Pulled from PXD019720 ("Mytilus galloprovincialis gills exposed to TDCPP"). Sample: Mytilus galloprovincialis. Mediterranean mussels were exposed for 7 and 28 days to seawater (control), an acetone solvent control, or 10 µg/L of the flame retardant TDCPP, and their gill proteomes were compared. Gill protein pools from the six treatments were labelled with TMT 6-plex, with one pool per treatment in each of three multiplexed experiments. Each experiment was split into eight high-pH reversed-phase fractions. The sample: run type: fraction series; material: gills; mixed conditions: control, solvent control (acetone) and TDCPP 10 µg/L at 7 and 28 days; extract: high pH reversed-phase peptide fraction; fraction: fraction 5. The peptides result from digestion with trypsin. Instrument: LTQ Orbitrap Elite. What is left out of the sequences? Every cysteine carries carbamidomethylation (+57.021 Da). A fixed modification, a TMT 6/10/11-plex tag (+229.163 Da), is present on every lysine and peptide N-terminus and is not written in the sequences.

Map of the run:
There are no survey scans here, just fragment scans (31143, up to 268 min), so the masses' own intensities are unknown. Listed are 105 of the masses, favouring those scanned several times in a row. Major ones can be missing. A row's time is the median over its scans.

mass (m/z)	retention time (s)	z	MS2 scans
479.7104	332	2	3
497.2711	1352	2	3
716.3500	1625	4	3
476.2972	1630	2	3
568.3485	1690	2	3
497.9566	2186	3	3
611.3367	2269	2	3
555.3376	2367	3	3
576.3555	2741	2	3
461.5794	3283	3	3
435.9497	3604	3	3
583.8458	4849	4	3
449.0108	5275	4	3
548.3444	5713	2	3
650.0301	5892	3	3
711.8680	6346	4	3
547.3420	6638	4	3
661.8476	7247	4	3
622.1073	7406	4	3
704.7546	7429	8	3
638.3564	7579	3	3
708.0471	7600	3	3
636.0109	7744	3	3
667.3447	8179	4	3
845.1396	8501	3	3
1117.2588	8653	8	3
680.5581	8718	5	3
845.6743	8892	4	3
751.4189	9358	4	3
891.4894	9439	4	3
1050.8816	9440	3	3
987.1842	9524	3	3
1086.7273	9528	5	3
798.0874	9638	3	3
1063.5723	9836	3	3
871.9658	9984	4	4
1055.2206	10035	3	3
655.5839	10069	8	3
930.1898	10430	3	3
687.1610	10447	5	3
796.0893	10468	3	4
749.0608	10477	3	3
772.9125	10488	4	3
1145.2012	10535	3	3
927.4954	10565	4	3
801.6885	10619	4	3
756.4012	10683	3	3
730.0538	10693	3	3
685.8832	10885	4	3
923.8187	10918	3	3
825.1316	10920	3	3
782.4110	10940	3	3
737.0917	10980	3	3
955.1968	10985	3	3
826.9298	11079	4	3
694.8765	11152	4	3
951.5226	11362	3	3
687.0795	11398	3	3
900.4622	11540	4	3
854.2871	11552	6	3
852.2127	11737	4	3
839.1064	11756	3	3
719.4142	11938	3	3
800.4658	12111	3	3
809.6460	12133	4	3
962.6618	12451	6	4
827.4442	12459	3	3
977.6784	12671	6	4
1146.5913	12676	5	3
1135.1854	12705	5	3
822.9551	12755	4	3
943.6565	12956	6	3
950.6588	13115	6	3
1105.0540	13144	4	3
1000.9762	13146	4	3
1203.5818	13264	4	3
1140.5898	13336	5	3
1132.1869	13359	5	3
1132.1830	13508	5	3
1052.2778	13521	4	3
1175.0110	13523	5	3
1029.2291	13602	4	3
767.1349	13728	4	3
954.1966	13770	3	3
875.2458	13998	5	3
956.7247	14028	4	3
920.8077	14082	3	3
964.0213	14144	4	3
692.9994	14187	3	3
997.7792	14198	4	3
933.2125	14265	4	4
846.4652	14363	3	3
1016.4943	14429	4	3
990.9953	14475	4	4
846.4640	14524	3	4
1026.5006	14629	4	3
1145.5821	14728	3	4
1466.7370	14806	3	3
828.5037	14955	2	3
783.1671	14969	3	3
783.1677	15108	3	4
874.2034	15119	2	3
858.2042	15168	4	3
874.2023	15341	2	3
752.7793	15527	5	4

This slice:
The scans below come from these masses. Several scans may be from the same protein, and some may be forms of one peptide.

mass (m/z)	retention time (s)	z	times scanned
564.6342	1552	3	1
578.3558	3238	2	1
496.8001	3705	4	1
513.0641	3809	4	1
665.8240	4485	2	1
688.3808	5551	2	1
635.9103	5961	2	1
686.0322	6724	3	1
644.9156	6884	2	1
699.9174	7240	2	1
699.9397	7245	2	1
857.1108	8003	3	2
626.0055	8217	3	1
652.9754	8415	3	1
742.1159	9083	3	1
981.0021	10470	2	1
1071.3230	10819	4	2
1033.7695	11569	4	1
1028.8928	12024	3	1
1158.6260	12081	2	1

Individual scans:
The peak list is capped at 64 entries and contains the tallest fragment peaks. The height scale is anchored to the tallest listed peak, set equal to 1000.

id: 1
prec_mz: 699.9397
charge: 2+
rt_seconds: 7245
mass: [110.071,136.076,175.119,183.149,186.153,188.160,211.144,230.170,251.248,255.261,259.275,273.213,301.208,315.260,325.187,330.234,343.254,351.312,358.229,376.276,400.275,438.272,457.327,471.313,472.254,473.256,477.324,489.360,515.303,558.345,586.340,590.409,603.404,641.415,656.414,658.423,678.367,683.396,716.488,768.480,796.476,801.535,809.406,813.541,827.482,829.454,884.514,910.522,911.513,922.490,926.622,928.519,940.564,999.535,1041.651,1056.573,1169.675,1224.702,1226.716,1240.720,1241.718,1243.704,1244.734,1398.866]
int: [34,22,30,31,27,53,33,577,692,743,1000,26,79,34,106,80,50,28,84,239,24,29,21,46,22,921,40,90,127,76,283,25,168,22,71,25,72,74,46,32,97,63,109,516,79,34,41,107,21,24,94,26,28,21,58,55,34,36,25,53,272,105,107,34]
Interpretation: QDIPINIK [0.99]
Protein: Cytosolic nonspecific dipeptidase (MGAL_10B086191, A0A8B6FAQ9)
Peak annotations: 376.276 (y1), 489.360 (y2), 603.404 (y3), 716.488 (y4), 813.541 (y5), 926.622 (y6), 1041.651 (y7), 358.229 (b1), 473.256 (b2), 586.340 (b3), 683.396 (b4), 796.476 (b5), 910.522 (b6), 330.234 (a1), 558.345 (a3), 768.480 (a5), 1398.866 (p), 325.187 (PIN internal), 438.272 (IPIN internal), 230.170 (cleaved tag)
Further peaks fit a co-eluting peptide: LQVAGEIVGGAR, charge 2, m/z 699.92; its peaks: 175.119 (y1), 471.313 (b2), 641.415 (b4), 827.482 (b6), 829.454 (y9), 928.519 (y10), 940.564 (b7)

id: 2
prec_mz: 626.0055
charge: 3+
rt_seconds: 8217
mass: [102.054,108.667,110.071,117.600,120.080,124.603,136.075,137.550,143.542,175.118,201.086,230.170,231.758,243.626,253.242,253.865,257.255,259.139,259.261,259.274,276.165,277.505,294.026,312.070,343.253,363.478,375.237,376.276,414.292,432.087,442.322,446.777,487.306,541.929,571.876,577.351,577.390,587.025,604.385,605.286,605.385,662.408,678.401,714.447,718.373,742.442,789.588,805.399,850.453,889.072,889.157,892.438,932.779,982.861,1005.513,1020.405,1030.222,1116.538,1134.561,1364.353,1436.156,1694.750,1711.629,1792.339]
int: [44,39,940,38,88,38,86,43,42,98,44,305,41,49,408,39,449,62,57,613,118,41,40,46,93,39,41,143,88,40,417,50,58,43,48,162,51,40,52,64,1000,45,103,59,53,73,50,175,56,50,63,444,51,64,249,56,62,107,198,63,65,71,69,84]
Interpretation: LVYHELSSLAEETR [0.99]
Protein: Prefoldin subunit 1 (MGAL_10B059871, A0A8B6GLG4)
Peak annotations: 175.118 (y1), 276.165 (y2), 605.286 (y5), 718.373 (y6), 805.399 (y7), 892.438 (y8), 1005.513 (y9), 1134.561 (y10), 343.253 (b1), 442.322 (b2), 605.385 (b3), 742.442 (b4), 259.139 (y2-NH3), 1116.538 (y10-H2O), 577.390 (a3), 714.447 (a4), 201.086 (AE internal), 102.054 (imm. E), 110.071 (imm. H), 136.075 (imm. Y), 230.170 (cleaved tag)

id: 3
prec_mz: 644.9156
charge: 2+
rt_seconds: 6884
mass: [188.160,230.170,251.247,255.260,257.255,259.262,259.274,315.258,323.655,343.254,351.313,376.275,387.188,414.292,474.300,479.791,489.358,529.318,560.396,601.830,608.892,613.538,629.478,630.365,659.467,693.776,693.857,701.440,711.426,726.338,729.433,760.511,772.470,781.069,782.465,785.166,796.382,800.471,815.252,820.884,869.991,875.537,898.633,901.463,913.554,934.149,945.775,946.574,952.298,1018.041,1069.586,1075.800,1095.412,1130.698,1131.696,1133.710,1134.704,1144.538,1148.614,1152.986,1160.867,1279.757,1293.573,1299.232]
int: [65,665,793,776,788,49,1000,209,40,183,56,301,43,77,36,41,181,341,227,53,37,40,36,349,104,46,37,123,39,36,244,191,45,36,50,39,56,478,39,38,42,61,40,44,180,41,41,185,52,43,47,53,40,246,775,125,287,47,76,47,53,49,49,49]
Interpretation: LADTVAIK [0.99]
Protein: Cytosolic nonspecific dipeptidase (MGAL_10B086191, A0A8B6FAQ9)
Peak annotations: 376.275 (y1), 489.358 (y2), 560.396 (y3), 659.467 (y4), 760.511 (y5), 875.537 (y6), 946.574 (y7), 343.254 (b1), 414.292 (b2), 529.318 (b3), 630.365 (b4), 729.433 (b5), 800.471 (b6), 913.554 (b7), 711.426 (b5-H2O), 782.465 (b6-H2O), 315.258 (a1), 701.440 (a5), 772.470 (a6), 387.188 (ADTV internal), 230.170 (cleaved tag)

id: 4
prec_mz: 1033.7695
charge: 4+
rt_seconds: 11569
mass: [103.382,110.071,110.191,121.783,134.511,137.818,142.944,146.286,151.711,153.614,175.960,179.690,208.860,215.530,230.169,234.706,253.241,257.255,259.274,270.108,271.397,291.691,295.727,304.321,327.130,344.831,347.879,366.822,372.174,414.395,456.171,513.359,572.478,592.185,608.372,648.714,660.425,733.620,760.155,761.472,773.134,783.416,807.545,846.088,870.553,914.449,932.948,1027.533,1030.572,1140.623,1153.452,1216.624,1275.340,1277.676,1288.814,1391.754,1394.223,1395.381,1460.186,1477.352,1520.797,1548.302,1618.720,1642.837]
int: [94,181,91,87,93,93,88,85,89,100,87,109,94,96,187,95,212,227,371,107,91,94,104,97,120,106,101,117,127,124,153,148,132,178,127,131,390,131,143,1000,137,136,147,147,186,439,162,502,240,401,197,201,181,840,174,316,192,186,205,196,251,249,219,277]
Interpretation: IGLFTPGDGETGTLPTTLDDEDHEIHLISYSTTSLR as its M+1 isotope [0.90]
Protein: A-kinase anchor protein 2 C-terminal domain-containing protein (MGAL_10B064131, A0A8B6H5M6)
Peak annotations: 914.449 (y8), 1027.533 (y9), 1140.623 (y10), 1277.676 (y11), 513.359 (b3), 660.425 (b4), 761.472 (b5), 1030.572 (b8), 1216.624 (b10), 270.108 (PGD internal), 327.130 (PGDG internal), 456.171 (PGDGE internal), 110.071 (imm. H), 230.169 (cleaved tag)

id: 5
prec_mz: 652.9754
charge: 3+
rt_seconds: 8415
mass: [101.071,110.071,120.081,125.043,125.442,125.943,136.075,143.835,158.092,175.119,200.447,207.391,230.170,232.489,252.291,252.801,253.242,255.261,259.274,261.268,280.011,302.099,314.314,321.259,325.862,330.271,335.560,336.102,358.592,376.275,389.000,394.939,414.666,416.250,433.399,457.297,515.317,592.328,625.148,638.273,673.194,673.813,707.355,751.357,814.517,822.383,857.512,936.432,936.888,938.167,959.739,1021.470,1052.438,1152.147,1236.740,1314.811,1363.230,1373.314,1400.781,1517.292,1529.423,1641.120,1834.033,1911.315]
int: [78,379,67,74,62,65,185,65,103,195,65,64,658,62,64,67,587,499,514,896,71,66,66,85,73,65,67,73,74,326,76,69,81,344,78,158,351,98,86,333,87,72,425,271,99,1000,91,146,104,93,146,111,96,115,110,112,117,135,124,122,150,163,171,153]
Interpretation: FGSADDAQNAISMMNR [0.90]
Protein: RRM domain-containing protein (MGAL_10B088761, A0A8B6H7K9)
Peak annotations: 175.119 (y1), 638.273 (y5), 751.357 (y6), 936.432 (y8), 592.328 (b4), 707.355 (b5), 822.383 (b6), 1021.470 (b8), 158.092 (y1-NH3), 416.250 (b2-H2O), 302.099 (ADD internal), 101.071 (imm. Q), 120.081 (imm. F), 230.170 (cleaved tag)

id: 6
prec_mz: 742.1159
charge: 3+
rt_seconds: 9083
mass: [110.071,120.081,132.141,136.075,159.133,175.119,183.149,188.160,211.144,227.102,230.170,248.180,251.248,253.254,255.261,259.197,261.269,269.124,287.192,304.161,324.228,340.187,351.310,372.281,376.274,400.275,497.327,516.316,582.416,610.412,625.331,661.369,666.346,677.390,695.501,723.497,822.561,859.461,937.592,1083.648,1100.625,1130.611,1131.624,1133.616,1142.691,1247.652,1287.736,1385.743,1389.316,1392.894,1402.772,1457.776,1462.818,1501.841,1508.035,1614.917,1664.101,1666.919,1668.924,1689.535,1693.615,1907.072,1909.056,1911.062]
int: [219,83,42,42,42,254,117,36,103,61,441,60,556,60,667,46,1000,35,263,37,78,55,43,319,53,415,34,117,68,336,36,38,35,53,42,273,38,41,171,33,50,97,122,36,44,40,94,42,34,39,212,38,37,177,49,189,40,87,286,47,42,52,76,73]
Interpretation: GLPLLVDTSKPEIVER [0.99]
Protein: A-kinase anchor protein 2 C-terminal domain-containing protein (MGAL_10B064131, A0A8B6H5M6)
Peak annotations: 175.119 (y1), 304.161 (y2), 516.316 (y4), 1287.736 (y9), 1402.772 (y10), 1501.841 (y11), 1614.917 (y12), 287.192 (b1), 400.275 (b2), 497.327 (b3), 610.412 (b4), 723.497 (b5), 822.561 (b6), 937.592 (b7), 1385.743 (y10-NH3), 259.197 (a1), 372.281 (a2), 582.416 (a4), 695.501 (a5), 324.228 (LPL internal), 340.187 (PEI internal), 661.369 (DTSK internal), 230.170 (cleaved tag)

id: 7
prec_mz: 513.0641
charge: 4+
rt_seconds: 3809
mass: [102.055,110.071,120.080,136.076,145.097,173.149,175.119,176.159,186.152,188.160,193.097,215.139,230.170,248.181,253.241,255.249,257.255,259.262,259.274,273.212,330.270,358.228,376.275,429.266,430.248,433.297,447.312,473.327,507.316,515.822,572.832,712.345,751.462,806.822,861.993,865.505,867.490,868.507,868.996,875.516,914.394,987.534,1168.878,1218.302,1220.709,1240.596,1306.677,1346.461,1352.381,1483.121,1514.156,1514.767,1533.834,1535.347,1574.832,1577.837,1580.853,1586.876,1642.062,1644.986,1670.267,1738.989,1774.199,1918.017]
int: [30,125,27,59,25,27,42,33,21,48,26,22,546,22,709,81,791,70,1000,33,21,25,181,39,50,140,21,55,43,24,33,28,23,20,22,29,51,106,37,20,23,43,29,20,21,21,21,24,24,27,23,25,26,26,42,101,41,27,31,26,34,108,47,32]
Interpretation: AEIKEDKDGK [0.90]
Protein: RRM domain-containing protein (MGAL_10B088761, A0A8B6H7K9)
Peak annotations: 376.275 (y1), 433.297 (y2), 430.248 (b2), 572.832 (b6²⁺), 751.462 (b7²⁺), 273.212 (a1), 102.055 (imm. E), 230.170 (cleaved tag)

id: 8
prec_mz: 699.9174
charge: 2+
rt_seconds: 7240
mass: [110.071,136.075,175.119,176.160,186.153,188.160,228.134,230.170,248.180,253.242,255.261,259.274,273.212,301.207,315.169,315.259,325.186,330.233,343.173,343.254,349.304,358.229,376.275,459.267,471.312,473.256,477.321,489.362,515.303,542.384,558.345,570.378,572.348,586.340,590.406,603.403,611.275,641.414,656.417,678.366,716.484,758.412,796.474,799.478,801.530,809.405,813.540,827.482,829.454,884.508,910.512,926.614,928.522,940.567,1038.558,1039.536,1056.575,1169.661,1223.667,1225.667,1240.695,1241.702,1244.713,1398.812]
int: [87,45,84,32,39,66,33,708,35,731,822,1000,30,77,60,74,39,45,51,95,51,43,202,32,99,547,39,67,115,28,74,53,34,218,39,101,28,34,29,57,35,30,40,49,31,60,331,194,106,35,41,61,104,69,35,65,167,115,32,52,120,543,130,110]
Interpretation: LQVAGEIVGGAR [0.99]
Protein: dolichyl-diphosphooligosaccharide--protein glycotransferase (MGAL_10B040928, A0A8B6GD52)
Peak annotations: 175.119 (y1), 459.267 (y5), 572.348 (y6), 758.412 (y8), 829.454 (y9), 928.522 (y10), 1056.575 (y11), 343.254 (b1), 471.312 (b2), 570.378 (b3), 641.414 (b4), 827.482 (b6), 940.567 (b7), 343.173 (y4-NH3), 910.512 (y10-H2O), 1038.558 (y11-H2O), 315.259 (a1), 542.384 (a3), 230.170 (cleaved tag)
Further peaks fit a co-eluting peptide: QDIPINIK, charge 2, m/z 699.94; its peaks: 376.275 (y1), 473.256 (b2), 489.362 (y2), 586.340 (b3), 603.403 (y3), 716.484 (y4), 796.474 (b5), 813.540 (y5)

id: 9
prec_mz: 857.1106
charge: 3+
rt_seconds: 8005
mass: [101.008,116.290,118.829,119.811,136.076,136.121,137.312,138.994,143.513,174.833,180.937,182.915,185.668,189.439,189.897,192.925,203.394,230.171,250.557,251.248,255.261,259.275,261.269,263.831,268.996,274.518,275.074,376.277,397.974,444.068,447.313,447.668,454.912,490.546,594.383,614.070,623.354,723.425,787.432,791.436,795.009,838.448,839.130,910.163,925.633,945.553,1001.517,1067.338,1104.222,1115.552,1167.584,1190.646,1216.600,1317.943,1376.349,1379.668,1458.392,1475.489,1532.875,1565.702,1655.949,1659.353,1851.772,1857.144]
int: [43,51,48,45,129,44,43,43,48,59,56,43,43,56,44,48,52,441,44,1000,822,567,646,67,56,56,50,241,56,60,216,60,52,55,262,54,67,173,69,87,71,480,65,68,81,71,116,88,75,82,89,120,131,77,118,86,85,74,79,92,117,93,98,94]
Interpretation: WKGDASSYTNYDEFAK [0.99]
Protein: Uncharacterized protein (MGAL_10B077548, A0A8B6G9E9)
Peak annotations: 376.277 (y1), 447.313 (y2), 594.383 (y3), 723.425 (y4), 838.448 (y5), 1001.517 (y6), 1115.552 (y7), 1216.600 (y8), 1379.668 (y9), 945.553 (b4), 1190.646 (b7), 136.076 (imm. Y), 230.171 (cleaved tag)

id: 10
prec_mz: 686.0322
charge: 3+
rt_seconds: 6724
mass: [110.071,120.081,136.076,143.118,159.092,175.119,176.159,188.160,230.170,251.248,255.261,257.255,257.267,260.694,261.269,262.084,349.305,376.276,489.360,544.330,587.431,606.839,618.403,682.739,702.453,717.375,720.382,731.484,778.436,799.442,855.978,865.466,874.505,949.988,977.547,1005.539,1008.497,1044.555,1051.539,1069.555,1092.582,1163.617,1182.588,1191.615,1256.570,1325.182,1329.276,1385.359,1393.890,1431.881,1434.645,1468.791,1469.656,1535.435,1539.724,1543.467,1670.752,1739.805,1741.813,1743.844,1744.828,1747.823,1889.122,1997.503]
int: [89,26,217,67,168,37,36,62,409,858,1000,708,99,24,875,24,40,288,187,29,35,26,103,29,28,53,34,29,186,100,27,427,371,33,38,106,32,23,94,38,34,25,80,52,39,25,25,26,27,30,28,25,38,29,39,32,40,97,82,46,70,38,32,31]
Interpretation: KDGDMWSCEIK [0.99]
Protein: Uncharacterized protein (MGAL_10B077548, A0A8B6G9E9)
Peak annotations: 376.276 (y1), 489.360 (y2), 618.403 (y3), 778.436 (y4), 865.466 (y5), 1051.539 (y6), 1182.588 (y7), 1469.656 (y10), 587.431 (b1), 702.453 (b2), 874.505 (b4), 1005.539 (b5), 1191.615 (b6), 731.484 (a3), 977.547 (a5), 159.092 (imm. W), 230.170 (cleaved tag)

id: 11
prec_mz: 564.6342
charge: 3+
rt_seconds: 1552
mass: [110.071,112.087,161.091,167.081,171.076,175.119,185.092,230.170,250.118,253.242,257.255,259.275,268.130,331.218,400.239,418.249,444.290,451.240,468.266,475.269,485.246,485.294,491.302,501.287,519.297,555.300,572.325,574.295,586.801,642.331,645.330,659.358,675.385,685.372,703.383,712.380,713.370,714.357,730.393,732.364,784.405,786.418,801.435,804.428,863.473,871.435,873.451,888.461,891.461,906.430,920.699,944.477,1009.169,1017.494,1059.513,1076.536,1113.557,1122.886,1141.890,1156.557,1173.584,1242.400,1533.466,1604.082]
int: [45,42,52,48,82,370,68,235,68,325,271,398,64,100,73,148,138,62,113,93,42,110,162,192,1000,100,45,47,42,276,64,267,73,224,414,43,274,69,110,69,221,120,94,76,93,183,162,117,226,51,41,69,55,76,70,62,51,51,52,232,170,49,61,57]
Interpretation: TSTPSTSAASSPGRR [0.99]
Protein: Lamin B (MGAL_10B030651, A0A8B6EC67)
Peak annotations: 175.119 (y1), 485.294 (y4), 572.325 (y5), 659.358 (y6), 730.393 (y7), 801.435 (y8), 888.461 (y9), 1076.536 (y11), 331.218 (b1), 418.249 (b2), 519.297 (b3), 703.383 (b5), 804.428 (b6), 891.461 (b7), 468.266 (y4-NH3), 555.300 (y5-NH3), 642.331 (y6-NH3), 712.380 (y7-H2O), 713.370 (y7-NH3), 784.405 (y8-NH3), 871.435 (y9-NH3), 1059.513 (y11-NH3), 400.239 (b2-H2O), 501.287 (b3-H2O), 685.372 (b5-H2O), 786.418 (b6-H2O), 873.451 (b7-H2O), 491.302 (a3), 675.385 (a5), 167.081 (PS-H2O internal), 185.092 (PS internal), 112.087 (imm. R-NH3), 230.170 (cleaved tag)

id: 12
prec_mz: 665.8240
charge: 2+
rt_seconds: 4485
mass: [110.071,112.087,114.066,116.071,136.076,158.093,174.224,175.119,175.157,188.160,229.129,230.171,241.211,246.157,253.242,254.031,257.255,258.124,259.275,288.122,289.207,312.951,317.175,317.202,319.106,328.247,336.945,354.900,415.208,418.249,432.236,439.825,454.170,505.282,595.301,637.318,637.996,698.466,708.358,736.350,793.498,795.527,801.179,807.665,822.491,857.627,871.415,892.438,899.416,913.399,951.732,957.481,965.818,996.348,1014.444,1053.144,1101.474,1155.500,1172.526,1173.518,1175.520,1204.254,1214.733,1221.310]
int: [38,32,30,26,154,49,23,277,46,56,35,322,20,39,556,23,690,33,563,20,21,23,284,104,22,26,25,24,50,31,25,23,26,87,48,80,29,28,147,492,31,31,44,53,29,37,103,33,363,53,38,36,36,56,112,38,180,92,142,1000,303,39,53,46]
Interpretation: STSCAYWAR [0.99]
Protein: Cre-tyr-3 protein (AM593_03153, A0A3R5Q2X6)
Peak annotations: 175.119 (y1), 246.157 (y2), 432.236 (y3), 595.301 (y4), 913.399 (y7), 1014.444 (y8), 317.202 (b1), 418.249 (b2), 505.282 (b3), 736.350 (b5), 899.416 (b6), 158.093 (y1-NH3), 229.129 (y2-NH3), 415.208 (y3-NH3), 289.207 (a1), 708.358 (a5), 871.415 (a6), 319.106 (SCA internal), 112.087 (imm. R-NH3), 136.076 (imm. Y), 230.171 (cleaved tag)

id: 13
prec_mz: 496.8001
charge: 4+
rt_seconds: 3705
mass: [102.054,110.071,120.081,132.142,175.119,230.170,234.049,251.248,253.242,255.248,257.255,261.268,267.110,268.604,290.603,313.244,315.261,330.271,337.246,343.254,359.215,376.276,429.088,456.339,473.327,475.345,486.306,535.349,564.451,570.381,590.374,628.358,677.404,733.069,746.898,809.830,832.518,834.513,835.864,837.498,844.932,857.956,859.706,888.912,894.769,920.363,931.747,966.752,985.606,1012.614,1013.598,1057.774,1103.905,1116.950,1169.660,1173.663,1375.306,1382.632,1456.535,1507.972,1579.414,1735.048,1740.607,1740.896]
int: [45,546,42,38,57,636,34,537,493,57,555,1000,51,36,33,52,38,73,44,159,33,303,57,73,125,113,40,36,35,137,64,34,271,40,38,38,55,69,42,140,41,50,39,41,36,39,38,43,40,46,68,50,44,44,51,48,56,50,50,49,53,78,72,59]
Interpretation: IINNKEHSDVK [0.95]
Protein: BTB domain-containing protein (MGAL_10B075018, A0A8B6CHR8)
Peak annotations: 376.276 (y1), 475.345 (y2), 590.374 (y3), 677.404 (y4), 343.254 (b1), 456.339 (b2), 570.381 (b3), 315.261 (a1), 102.054 (imm. E), 110.071 (imm. H), 230.170 (cleaved tag)

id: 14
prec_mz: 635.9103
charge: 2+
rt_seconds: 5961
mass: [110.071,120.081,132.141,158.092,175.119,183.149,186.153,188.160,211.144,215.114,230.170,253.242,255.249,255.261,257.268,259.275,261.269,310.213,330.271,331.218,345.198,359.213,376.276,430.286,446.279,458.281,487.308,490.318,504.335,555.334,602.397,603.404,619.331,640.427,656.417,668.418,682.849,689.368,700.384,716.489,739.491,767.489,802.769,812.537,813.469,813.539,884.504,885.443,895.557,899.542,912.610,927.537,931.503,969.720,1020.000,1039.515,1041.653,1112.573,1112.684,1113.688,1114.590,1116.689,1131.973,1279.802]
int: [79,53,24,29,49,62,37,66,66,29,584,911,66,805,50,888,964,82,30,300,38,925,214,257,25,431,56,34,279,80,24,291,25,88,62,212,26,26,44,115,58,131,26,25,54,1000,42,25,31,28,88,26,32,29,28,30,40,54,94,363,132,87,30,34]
Interpretation: EVPIVQK [0.99]
Protein: A-kinase anchor protein 2 C-terminal domain-containing protein (MGAL_10B064131, A0A8B6H5M6)
Peak annotations: 376.276 (y1), 504.335 (y2), 603.404 (y3), 716.489 (y4), 813.539 (y5), 912.610 (y6), 359.213 (b1), 458.281 (b2), 555.334 (b3), 668.418 (b4), 767.489 (b5), 487.308 (y2-NH3), 331.218 (a1), 430.286 (a2), 640.427 (a4), 739.491 (a5), 183.149 (PI-CO internal), 211.144 (PI internal), 310.213 (VPI internal), 230.170 (cleaved tag)

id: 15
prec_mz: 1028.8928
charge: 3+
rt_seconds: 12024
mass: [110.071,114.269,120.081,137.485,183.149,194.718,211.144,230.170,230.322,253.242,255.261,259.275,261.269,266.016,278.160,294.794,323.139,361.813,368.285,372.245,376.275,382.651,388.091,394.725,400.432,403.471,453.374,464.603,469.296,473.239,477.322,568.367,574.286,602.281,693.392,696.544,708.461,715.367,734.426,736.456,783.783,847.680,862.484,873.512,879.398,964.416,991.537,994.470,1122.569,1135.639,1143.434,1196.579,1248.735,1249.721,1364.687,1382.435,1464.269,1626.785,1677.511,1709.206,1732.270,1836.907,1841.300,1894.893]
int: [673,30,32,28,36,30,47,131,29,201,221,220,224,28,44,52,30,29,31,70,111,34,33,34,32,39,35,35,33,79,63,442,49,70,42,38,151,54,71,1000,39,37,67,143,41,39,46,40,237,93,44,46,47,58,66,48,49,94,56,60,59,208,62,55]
Interpretation: AAPVPAHVYLPLFDEIMEQQETK [0.99]
Protein: Protein FAM161A (MGAL_10B076631, A0A8B6CW84)
Peak annotations: 376.275 (y1), 477.322 (y2), 734.426 (y4), 862.484 (y5), 991.537 (y6), 1122.569 (y7), 1364.687 (y9), 1626.785 (y11), 1836.907 (y13), 372.245 (b2), 469.296 (b3), 568.367 (b4), 736.456 (b6), 873.512 (b7), 1135.639 (b9), 1248.735 (b10), 708.461 (a6), 183.149 (LP-CO internal), 211.144 (LP internal), 473.239 (PLFD internal), 602.281 (PLFDE internal), 715.367 (PLFDEI internal), 110.071 (imm. H), 120.081 (imm. F), 230.170 (cleaved tag)

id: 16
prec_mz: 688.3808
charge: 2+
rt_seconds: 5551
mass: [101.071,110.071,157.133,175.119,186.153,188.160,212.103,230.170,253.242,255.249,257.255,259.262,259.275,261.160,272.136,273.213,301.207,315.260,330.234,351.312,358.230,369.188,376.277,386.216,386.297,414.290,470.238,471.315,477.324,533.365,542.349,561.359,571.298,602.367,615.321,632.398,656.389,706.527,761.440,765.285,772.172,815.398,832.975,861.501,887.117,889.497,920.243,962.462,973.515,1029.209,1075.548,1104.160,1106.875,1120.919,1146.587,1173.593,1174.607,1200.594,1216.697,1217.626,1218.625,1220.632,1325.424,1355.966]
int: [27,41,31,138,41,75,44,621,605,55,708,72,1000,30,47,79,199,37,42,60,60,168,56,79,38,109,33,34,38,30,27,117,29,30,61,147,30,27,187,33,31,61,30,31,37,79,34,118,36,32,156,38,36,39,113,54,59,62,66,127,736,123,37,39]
Interpretation: ALFAEQTPNR [0.99]
Protein: BTB domain-containing protein (MGAL_10B075018, A0A8B6CHR8)
Peak annotations: 175.119 (y1), 386.216 (y3), 615.321 (y5), 815.398 (y7), 962.462 (y8), 1075.548 (y9), 301.207 (b1), 414.290 (b2), 561.359 (b3), 632.398 (b4), 761.440 (b5), 889.497 (b6), 272.136 (y2-NH3), 369.188 (y3-NH3), 470.238 (y4-NH3), 973.515 (b7-NH3), 273.213 (a1), 386.297 (a2), 533.365 (a3), 861.501 (a6), 101.071 (imm. Q), 230.170 (cleaved tag)

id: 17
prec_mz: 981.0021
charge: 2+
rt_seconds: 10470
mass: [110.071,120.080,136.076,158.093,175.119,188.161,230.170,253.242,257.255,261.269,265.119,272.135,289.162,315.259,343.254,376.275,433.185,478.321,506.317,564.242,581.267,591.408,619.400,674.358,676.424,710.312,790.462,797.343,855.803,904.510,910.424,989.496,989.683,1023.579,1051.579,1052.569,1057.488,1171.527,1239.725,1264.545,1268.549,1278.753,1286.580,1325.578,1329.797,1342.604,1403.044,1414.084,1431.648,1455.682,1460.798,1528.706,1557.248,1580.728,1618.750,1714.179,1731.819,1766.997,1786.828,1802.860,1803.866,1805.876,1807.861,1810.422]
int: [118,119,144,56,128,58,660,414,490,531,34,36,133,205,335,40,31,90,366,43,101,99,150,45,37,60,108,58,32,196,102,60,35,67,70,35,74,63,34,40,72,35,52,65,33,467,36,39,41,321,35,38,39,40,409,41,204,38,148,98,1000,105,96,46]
Interpretation: LYIGNNFLSEYEGGR [0.99]
Protein: Protein disulfide isomerase family A, member 5 (MGAL_10B034982, A0A8B6H751)
Peak annotations: 175.119 (y1), 289.162 (y3), 581.267 (y5), 710.312 (y6), 797.343 (y7), 910.424 (y8), 1057.488 (y9), 1171.527 (y10), 1342.604 (y12), 1455.682 (y13), 1618.750 (y14), 343.254 (b1), 506.317 (b2), 619.400 (b3), 676.424 (b4), 790.462 (b5), 904.510 (b6), 1051.579 (b7), 158.093 (y1-NH3), 272.135 (y3-NH3), 564.242 (y5-NH3), 1268.549 (y11-NH3), 1325.578 (y12-NH3), 315.259 (a1), 478.321 (a2), 591.408 (a3), 1023.579 (a7), 433.185 (GNNF internal), 120.080 (imm. F), 136.076 (imm. Y), 230.170 (cleaved tag)

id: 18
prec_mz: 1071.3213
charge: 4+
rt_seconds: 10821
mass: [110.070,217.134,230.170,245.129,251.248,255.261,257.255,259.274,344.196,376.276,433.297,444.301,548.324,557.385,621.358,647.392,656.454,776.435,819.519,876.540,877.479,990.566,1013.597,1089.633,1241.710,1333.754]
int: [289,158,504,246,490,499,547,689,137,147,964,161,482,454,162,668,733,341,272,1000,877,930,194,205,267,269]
Interpretation: TLLVYGHLDVQPAHKDDGWDTEPFVLTEVDGK [0.99]
Protein: Cytosolic nonspecific dipeptidase (MGAL_10B086191, A0A8B6FAQ9)
Peak annotations: 376.276 (y1), 433.297 (y2), 548.324 (y3), 647.392 (y4), 776.435 (y5), 877.479 (y6), 990.566 (y7), 1089.633 (y8), 1333.754 (y10), 444.301 (b2), 557.385 (b3), 656.454 (b4), 819.519 (b5), 876.540 (b6), 1013.597 (b7), 1241.710 (b9), 621.358 (b9²⁺), 217.134 (PF-CO internal), 245.129 (PF internal), 344.196 (PFV internal), 110.070 (imm. H), 230.170 (cleaved tag)

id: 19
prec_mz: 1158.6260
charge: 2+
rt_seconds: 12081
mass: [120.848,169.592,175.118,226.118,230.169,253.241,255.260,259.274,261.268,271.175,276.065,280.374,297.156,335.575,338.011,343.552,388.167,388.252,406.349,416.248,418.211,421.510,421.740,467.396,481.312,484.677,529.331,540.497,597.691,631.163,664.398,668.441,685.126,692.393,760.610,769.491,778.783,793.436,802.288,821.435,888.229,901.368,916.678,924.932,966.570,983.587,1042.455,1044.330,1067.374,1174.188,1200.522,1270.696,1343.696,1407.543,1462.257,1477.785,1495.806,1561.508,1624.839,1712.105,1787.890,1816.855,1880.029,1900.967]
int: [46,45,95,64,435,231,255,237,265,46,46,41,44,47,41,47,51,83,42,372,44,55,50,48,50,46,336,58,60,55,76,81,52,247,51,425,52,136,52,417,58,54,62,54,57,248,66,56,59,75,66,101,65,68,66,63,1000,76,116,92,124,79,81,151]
Interpretation: WLYEPQATDVDTLGPLIR [0.99]
Protein: PLAT domain-containing protein (MGAL_10B012719, A0A8B6GGR0)
Peak annotations: 175.118 (y1), 668.441 (y6), 769.491 (y7), 983.587 (y9), 1270.696 (y12), 1495.806 (y14), 1624.839 (y15), 416.248 (b1), 529.331 (b2), 692.393 (b3), 821.435 (b4), 271.175 (y2-NH3), 481.312 (y4-NH3), 1477.785 (y14-H2O), 388.252 (a1), 664.398 (a3), 793.436 (a4), 226.118 (PQ internal), 297.156 (PQA internal), 230.169 (cleaved tag)

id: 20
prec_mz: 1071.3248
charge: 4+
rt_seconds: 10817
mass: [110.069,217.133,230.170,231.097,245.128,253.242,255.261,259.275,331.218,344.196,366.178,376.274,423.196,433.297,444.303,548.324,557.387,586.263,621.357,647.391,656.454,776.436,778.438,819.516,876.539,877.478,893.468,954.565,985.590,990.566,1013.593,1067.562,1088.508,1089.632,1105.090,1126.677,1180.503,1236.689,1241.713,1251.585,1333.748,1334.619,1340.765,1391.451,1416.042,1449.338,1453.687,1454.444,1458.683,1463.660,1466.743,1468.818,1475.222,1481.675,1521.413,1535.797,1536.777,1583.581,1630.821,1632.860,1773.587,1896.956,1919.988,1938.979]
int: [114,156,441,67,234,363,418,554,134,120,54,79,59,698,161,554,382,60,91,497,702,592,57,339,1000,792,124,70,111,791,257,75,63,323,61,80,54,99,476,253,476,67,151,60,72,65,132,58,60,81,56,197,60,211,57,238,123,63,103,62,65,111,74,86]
Same precursor as scan 18 and at about the same time. Recurring here: scan 18's y2, y3, y4, y5, y6, y7, y8 and y10.
Interpretation: TLLVYGHLDVQPAHKDDGWDTEPFVLTEVDGK [0.99]
Protein: Cytosolic nonspecific dipeptidase (MGAL_10B086191, A0A8B6FAQ9)
Peak annotations: 376.274 (y1), 433.297 (y2), 548.324 (y3), 647.391 (y4), 776.436 (y5), 877.478 (y6), 990.566 (y7), 1089.632 (y8), 1236.689 (y9), 1333.748 (y10), 1919.988 (y30²⁺), 331.218 (b1), 444.303 (b2), 557.387 (b3), 656.454 (b4), 819.516 (b5), 876.539 (b6), 1013.593 (b7), 1126.677 (b8), 1241.713 (b9), 621.357 (b9²⁺), 1340.765 (b10), 1468.818 (b11), 1466.743 (b22-NH3²⁺), 217.133 (PF-CO internal), 231.097 (TE internal), 245.128 (PF internal), 344.196 (PFV internal), 366.178 (HLD internal), 423.196 (GHLD internal), 778.438 (PAHKD internal), 893.468 (PAHKDD internal), 110.069 (imm. H), 230.170 (cleaved tag)

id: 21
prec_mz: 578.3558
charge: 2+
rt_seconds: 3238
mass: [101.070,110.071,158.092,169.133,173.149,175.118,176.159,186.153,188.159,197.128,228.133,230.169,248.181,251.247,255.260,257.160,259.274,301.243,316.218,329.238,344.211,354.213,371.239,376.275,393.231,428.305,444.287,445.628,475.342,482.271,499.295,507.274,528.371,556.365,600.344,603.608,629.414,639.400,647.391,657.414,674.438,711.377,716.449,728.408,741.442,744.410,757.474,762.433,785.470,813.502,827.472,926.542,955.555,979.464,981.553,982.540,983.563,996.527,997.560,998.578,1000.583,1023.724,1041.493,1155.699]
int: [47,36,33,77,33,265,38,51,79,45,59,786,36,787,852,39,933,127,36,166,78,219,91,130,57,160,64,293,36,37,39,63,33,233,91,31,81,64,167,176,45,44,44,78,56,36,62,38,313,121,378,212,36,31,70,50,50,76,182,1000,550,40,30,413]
Interpretation: VVQTQPVR [0.99]
Protein: Uncharacterized protein (MGAL_10B071559, A0A8B6CUP4)
Peak annotations: 175.118 (y1), 371.239 (y3), 499.295 (y4), 600.344 (y5), 728.408 (y6), 827.472 (y7), 329.238 (b1), 428.305 (b2), 556.365 (b3), 657.414 (b4), 785.470 (b5), 158.092 (y1-NH3), 257.160 (y2-NH3), 354.213 (y3-NH3), 482.271 (y4-NH3), 711.377 (y6-NH3), 639.400 (b4-H2O), 301.243 (a1), 528.371 (a3), 629.414 (a4), 757.474 (a5), 1155.699 (p), 101.070 (imm. Q), 230.169 (cleaved tag)

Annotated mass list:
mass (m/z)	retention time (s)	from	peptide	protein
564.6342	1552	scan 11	TSTPSTSAASSPGRR	Lamin B (A0A8B6EC67)
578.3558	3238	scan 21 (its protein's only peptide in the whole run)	VVQTQPVR	Uncharacterized protein (A0A8B6CUP4) (rests on one peptide)
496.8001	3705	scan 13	IINNKEHSDVK	BTB domain-containing protein (A0A8B6CHR8)
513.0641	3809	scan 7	AEIKEDKDGK	RRM domain-containing protein (A0A8B6H7K9)
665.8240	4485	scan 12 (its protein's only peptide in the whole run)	STSCAYWAR	Cre-tyr-3 protein (A0A3R5Q2X6) (rests on one peptide)
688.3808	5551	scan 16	ALFAEQTPNR	BTB domain-containing protein (A0A8B6CHR8)
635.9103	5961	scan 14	EVPIVQK	A-kinase anchor protein 2 C-terminal domain-containing protein (A0A8B6H5M6)
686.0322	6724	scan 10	KDGDMWSCEIK	Uncharacterized protein (A0A8B6G9E9)
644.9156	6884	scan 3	LADTVAIK	Cytosolic nonspecific dipeptidase (A0A8B6FAQ9)
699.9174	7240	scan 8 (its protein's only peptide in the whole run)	LQVAGEIVGGAR	dolichyl-diphosphooligosaccharide--protein glycotransferase (A0A8B6GD52) (rests on one peptide)
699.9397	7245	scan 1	QDIPINIK	Cytosolic nonspecific dipeptidase (A0A8B6FAQ9)
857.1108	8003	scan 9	WKGDASSYTNYDEFAK	Uncharacterized protein (A0A8B6G9E9)
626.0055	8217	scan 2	LVYHELSSLAEETR	Prefoldin subunit 1 (A0A8B6GLG4)
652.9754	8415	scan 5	FGSADDAQNAISMMNR	RRM domain-containing protein (A0A8B6H7K9)
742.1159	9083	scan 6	GLPLLVDTSKPEIVER	A-kinase anchor protein 2 C-terminal domain-containing protein (A0A8B6H5M6)
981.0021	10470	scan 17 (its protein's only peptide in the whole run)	LYIGNNFLSEYEGGR	Protein disulfide isomerase family A, member 5 (A0A8B6H751) (rests on one peptide)
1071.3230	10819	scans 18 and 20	TLLVYGHLDVQPAHKDDGWDTEPFVLTEVDGK	Cytosolic nonspecific dipeptidase (A0A8B6FAQ9)
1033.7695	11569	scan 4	IGLFTPGDGETGTLPTTLDDEDHEIHLISYSTTSLR as its M+1 isotope	A-kinase anchor protein 2 C-terminal domain-containing protein (A0A8B6H5M6)
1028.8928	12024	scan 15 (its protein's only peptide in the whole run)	AAPVPAHVYLPLFDEIMEQQETK	Protein FAM161A (A0A8B6CW84) (rests on one peptide)
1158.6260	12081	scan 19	WLYEPQATDVDTLGPLIR	PLAT domain-containing protein (A0A8B6GGR0)

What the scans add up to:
- Scans 1, 3, 18 and 20: 3 peptides of Cytosolic nonspecific dipeptidase (MGAL_10B086191, A0A8B6FAQ9). These scans cover residues 23-30, 94-125 and 153-160 of its 211 residues.
- Scans 4, 6 and 14: 3 peptides of A-kinase anchor protein 2 C-terminal domain-containing protein (MGAL_10B064131, A0A8B6H5M6). These scans cover residues 562-597, 1056-1062 and 1133-1148 of its 1315 residues.
- Scans 5 and 7: 2 peptides of RRM domain-containing protein (MGAL_10B088761, A0A8B6H7K9). These scans cover residues 228-237 and 550-565 of its 624 residues.
- Scans 9 and 10: 2 peptides of Uncharacterized protein (MGAL_10B077548, A0A8B6G9E9). These scans cover residues 8-23 and 46-56 of its 122 residues.
- Scans 13 and 16: 2 peptides of BTB domain-containing protein (MGAL_10B075018, A0A8B6CHR8). These scans cover residues 21-31 and 57-66 of its 285 residues.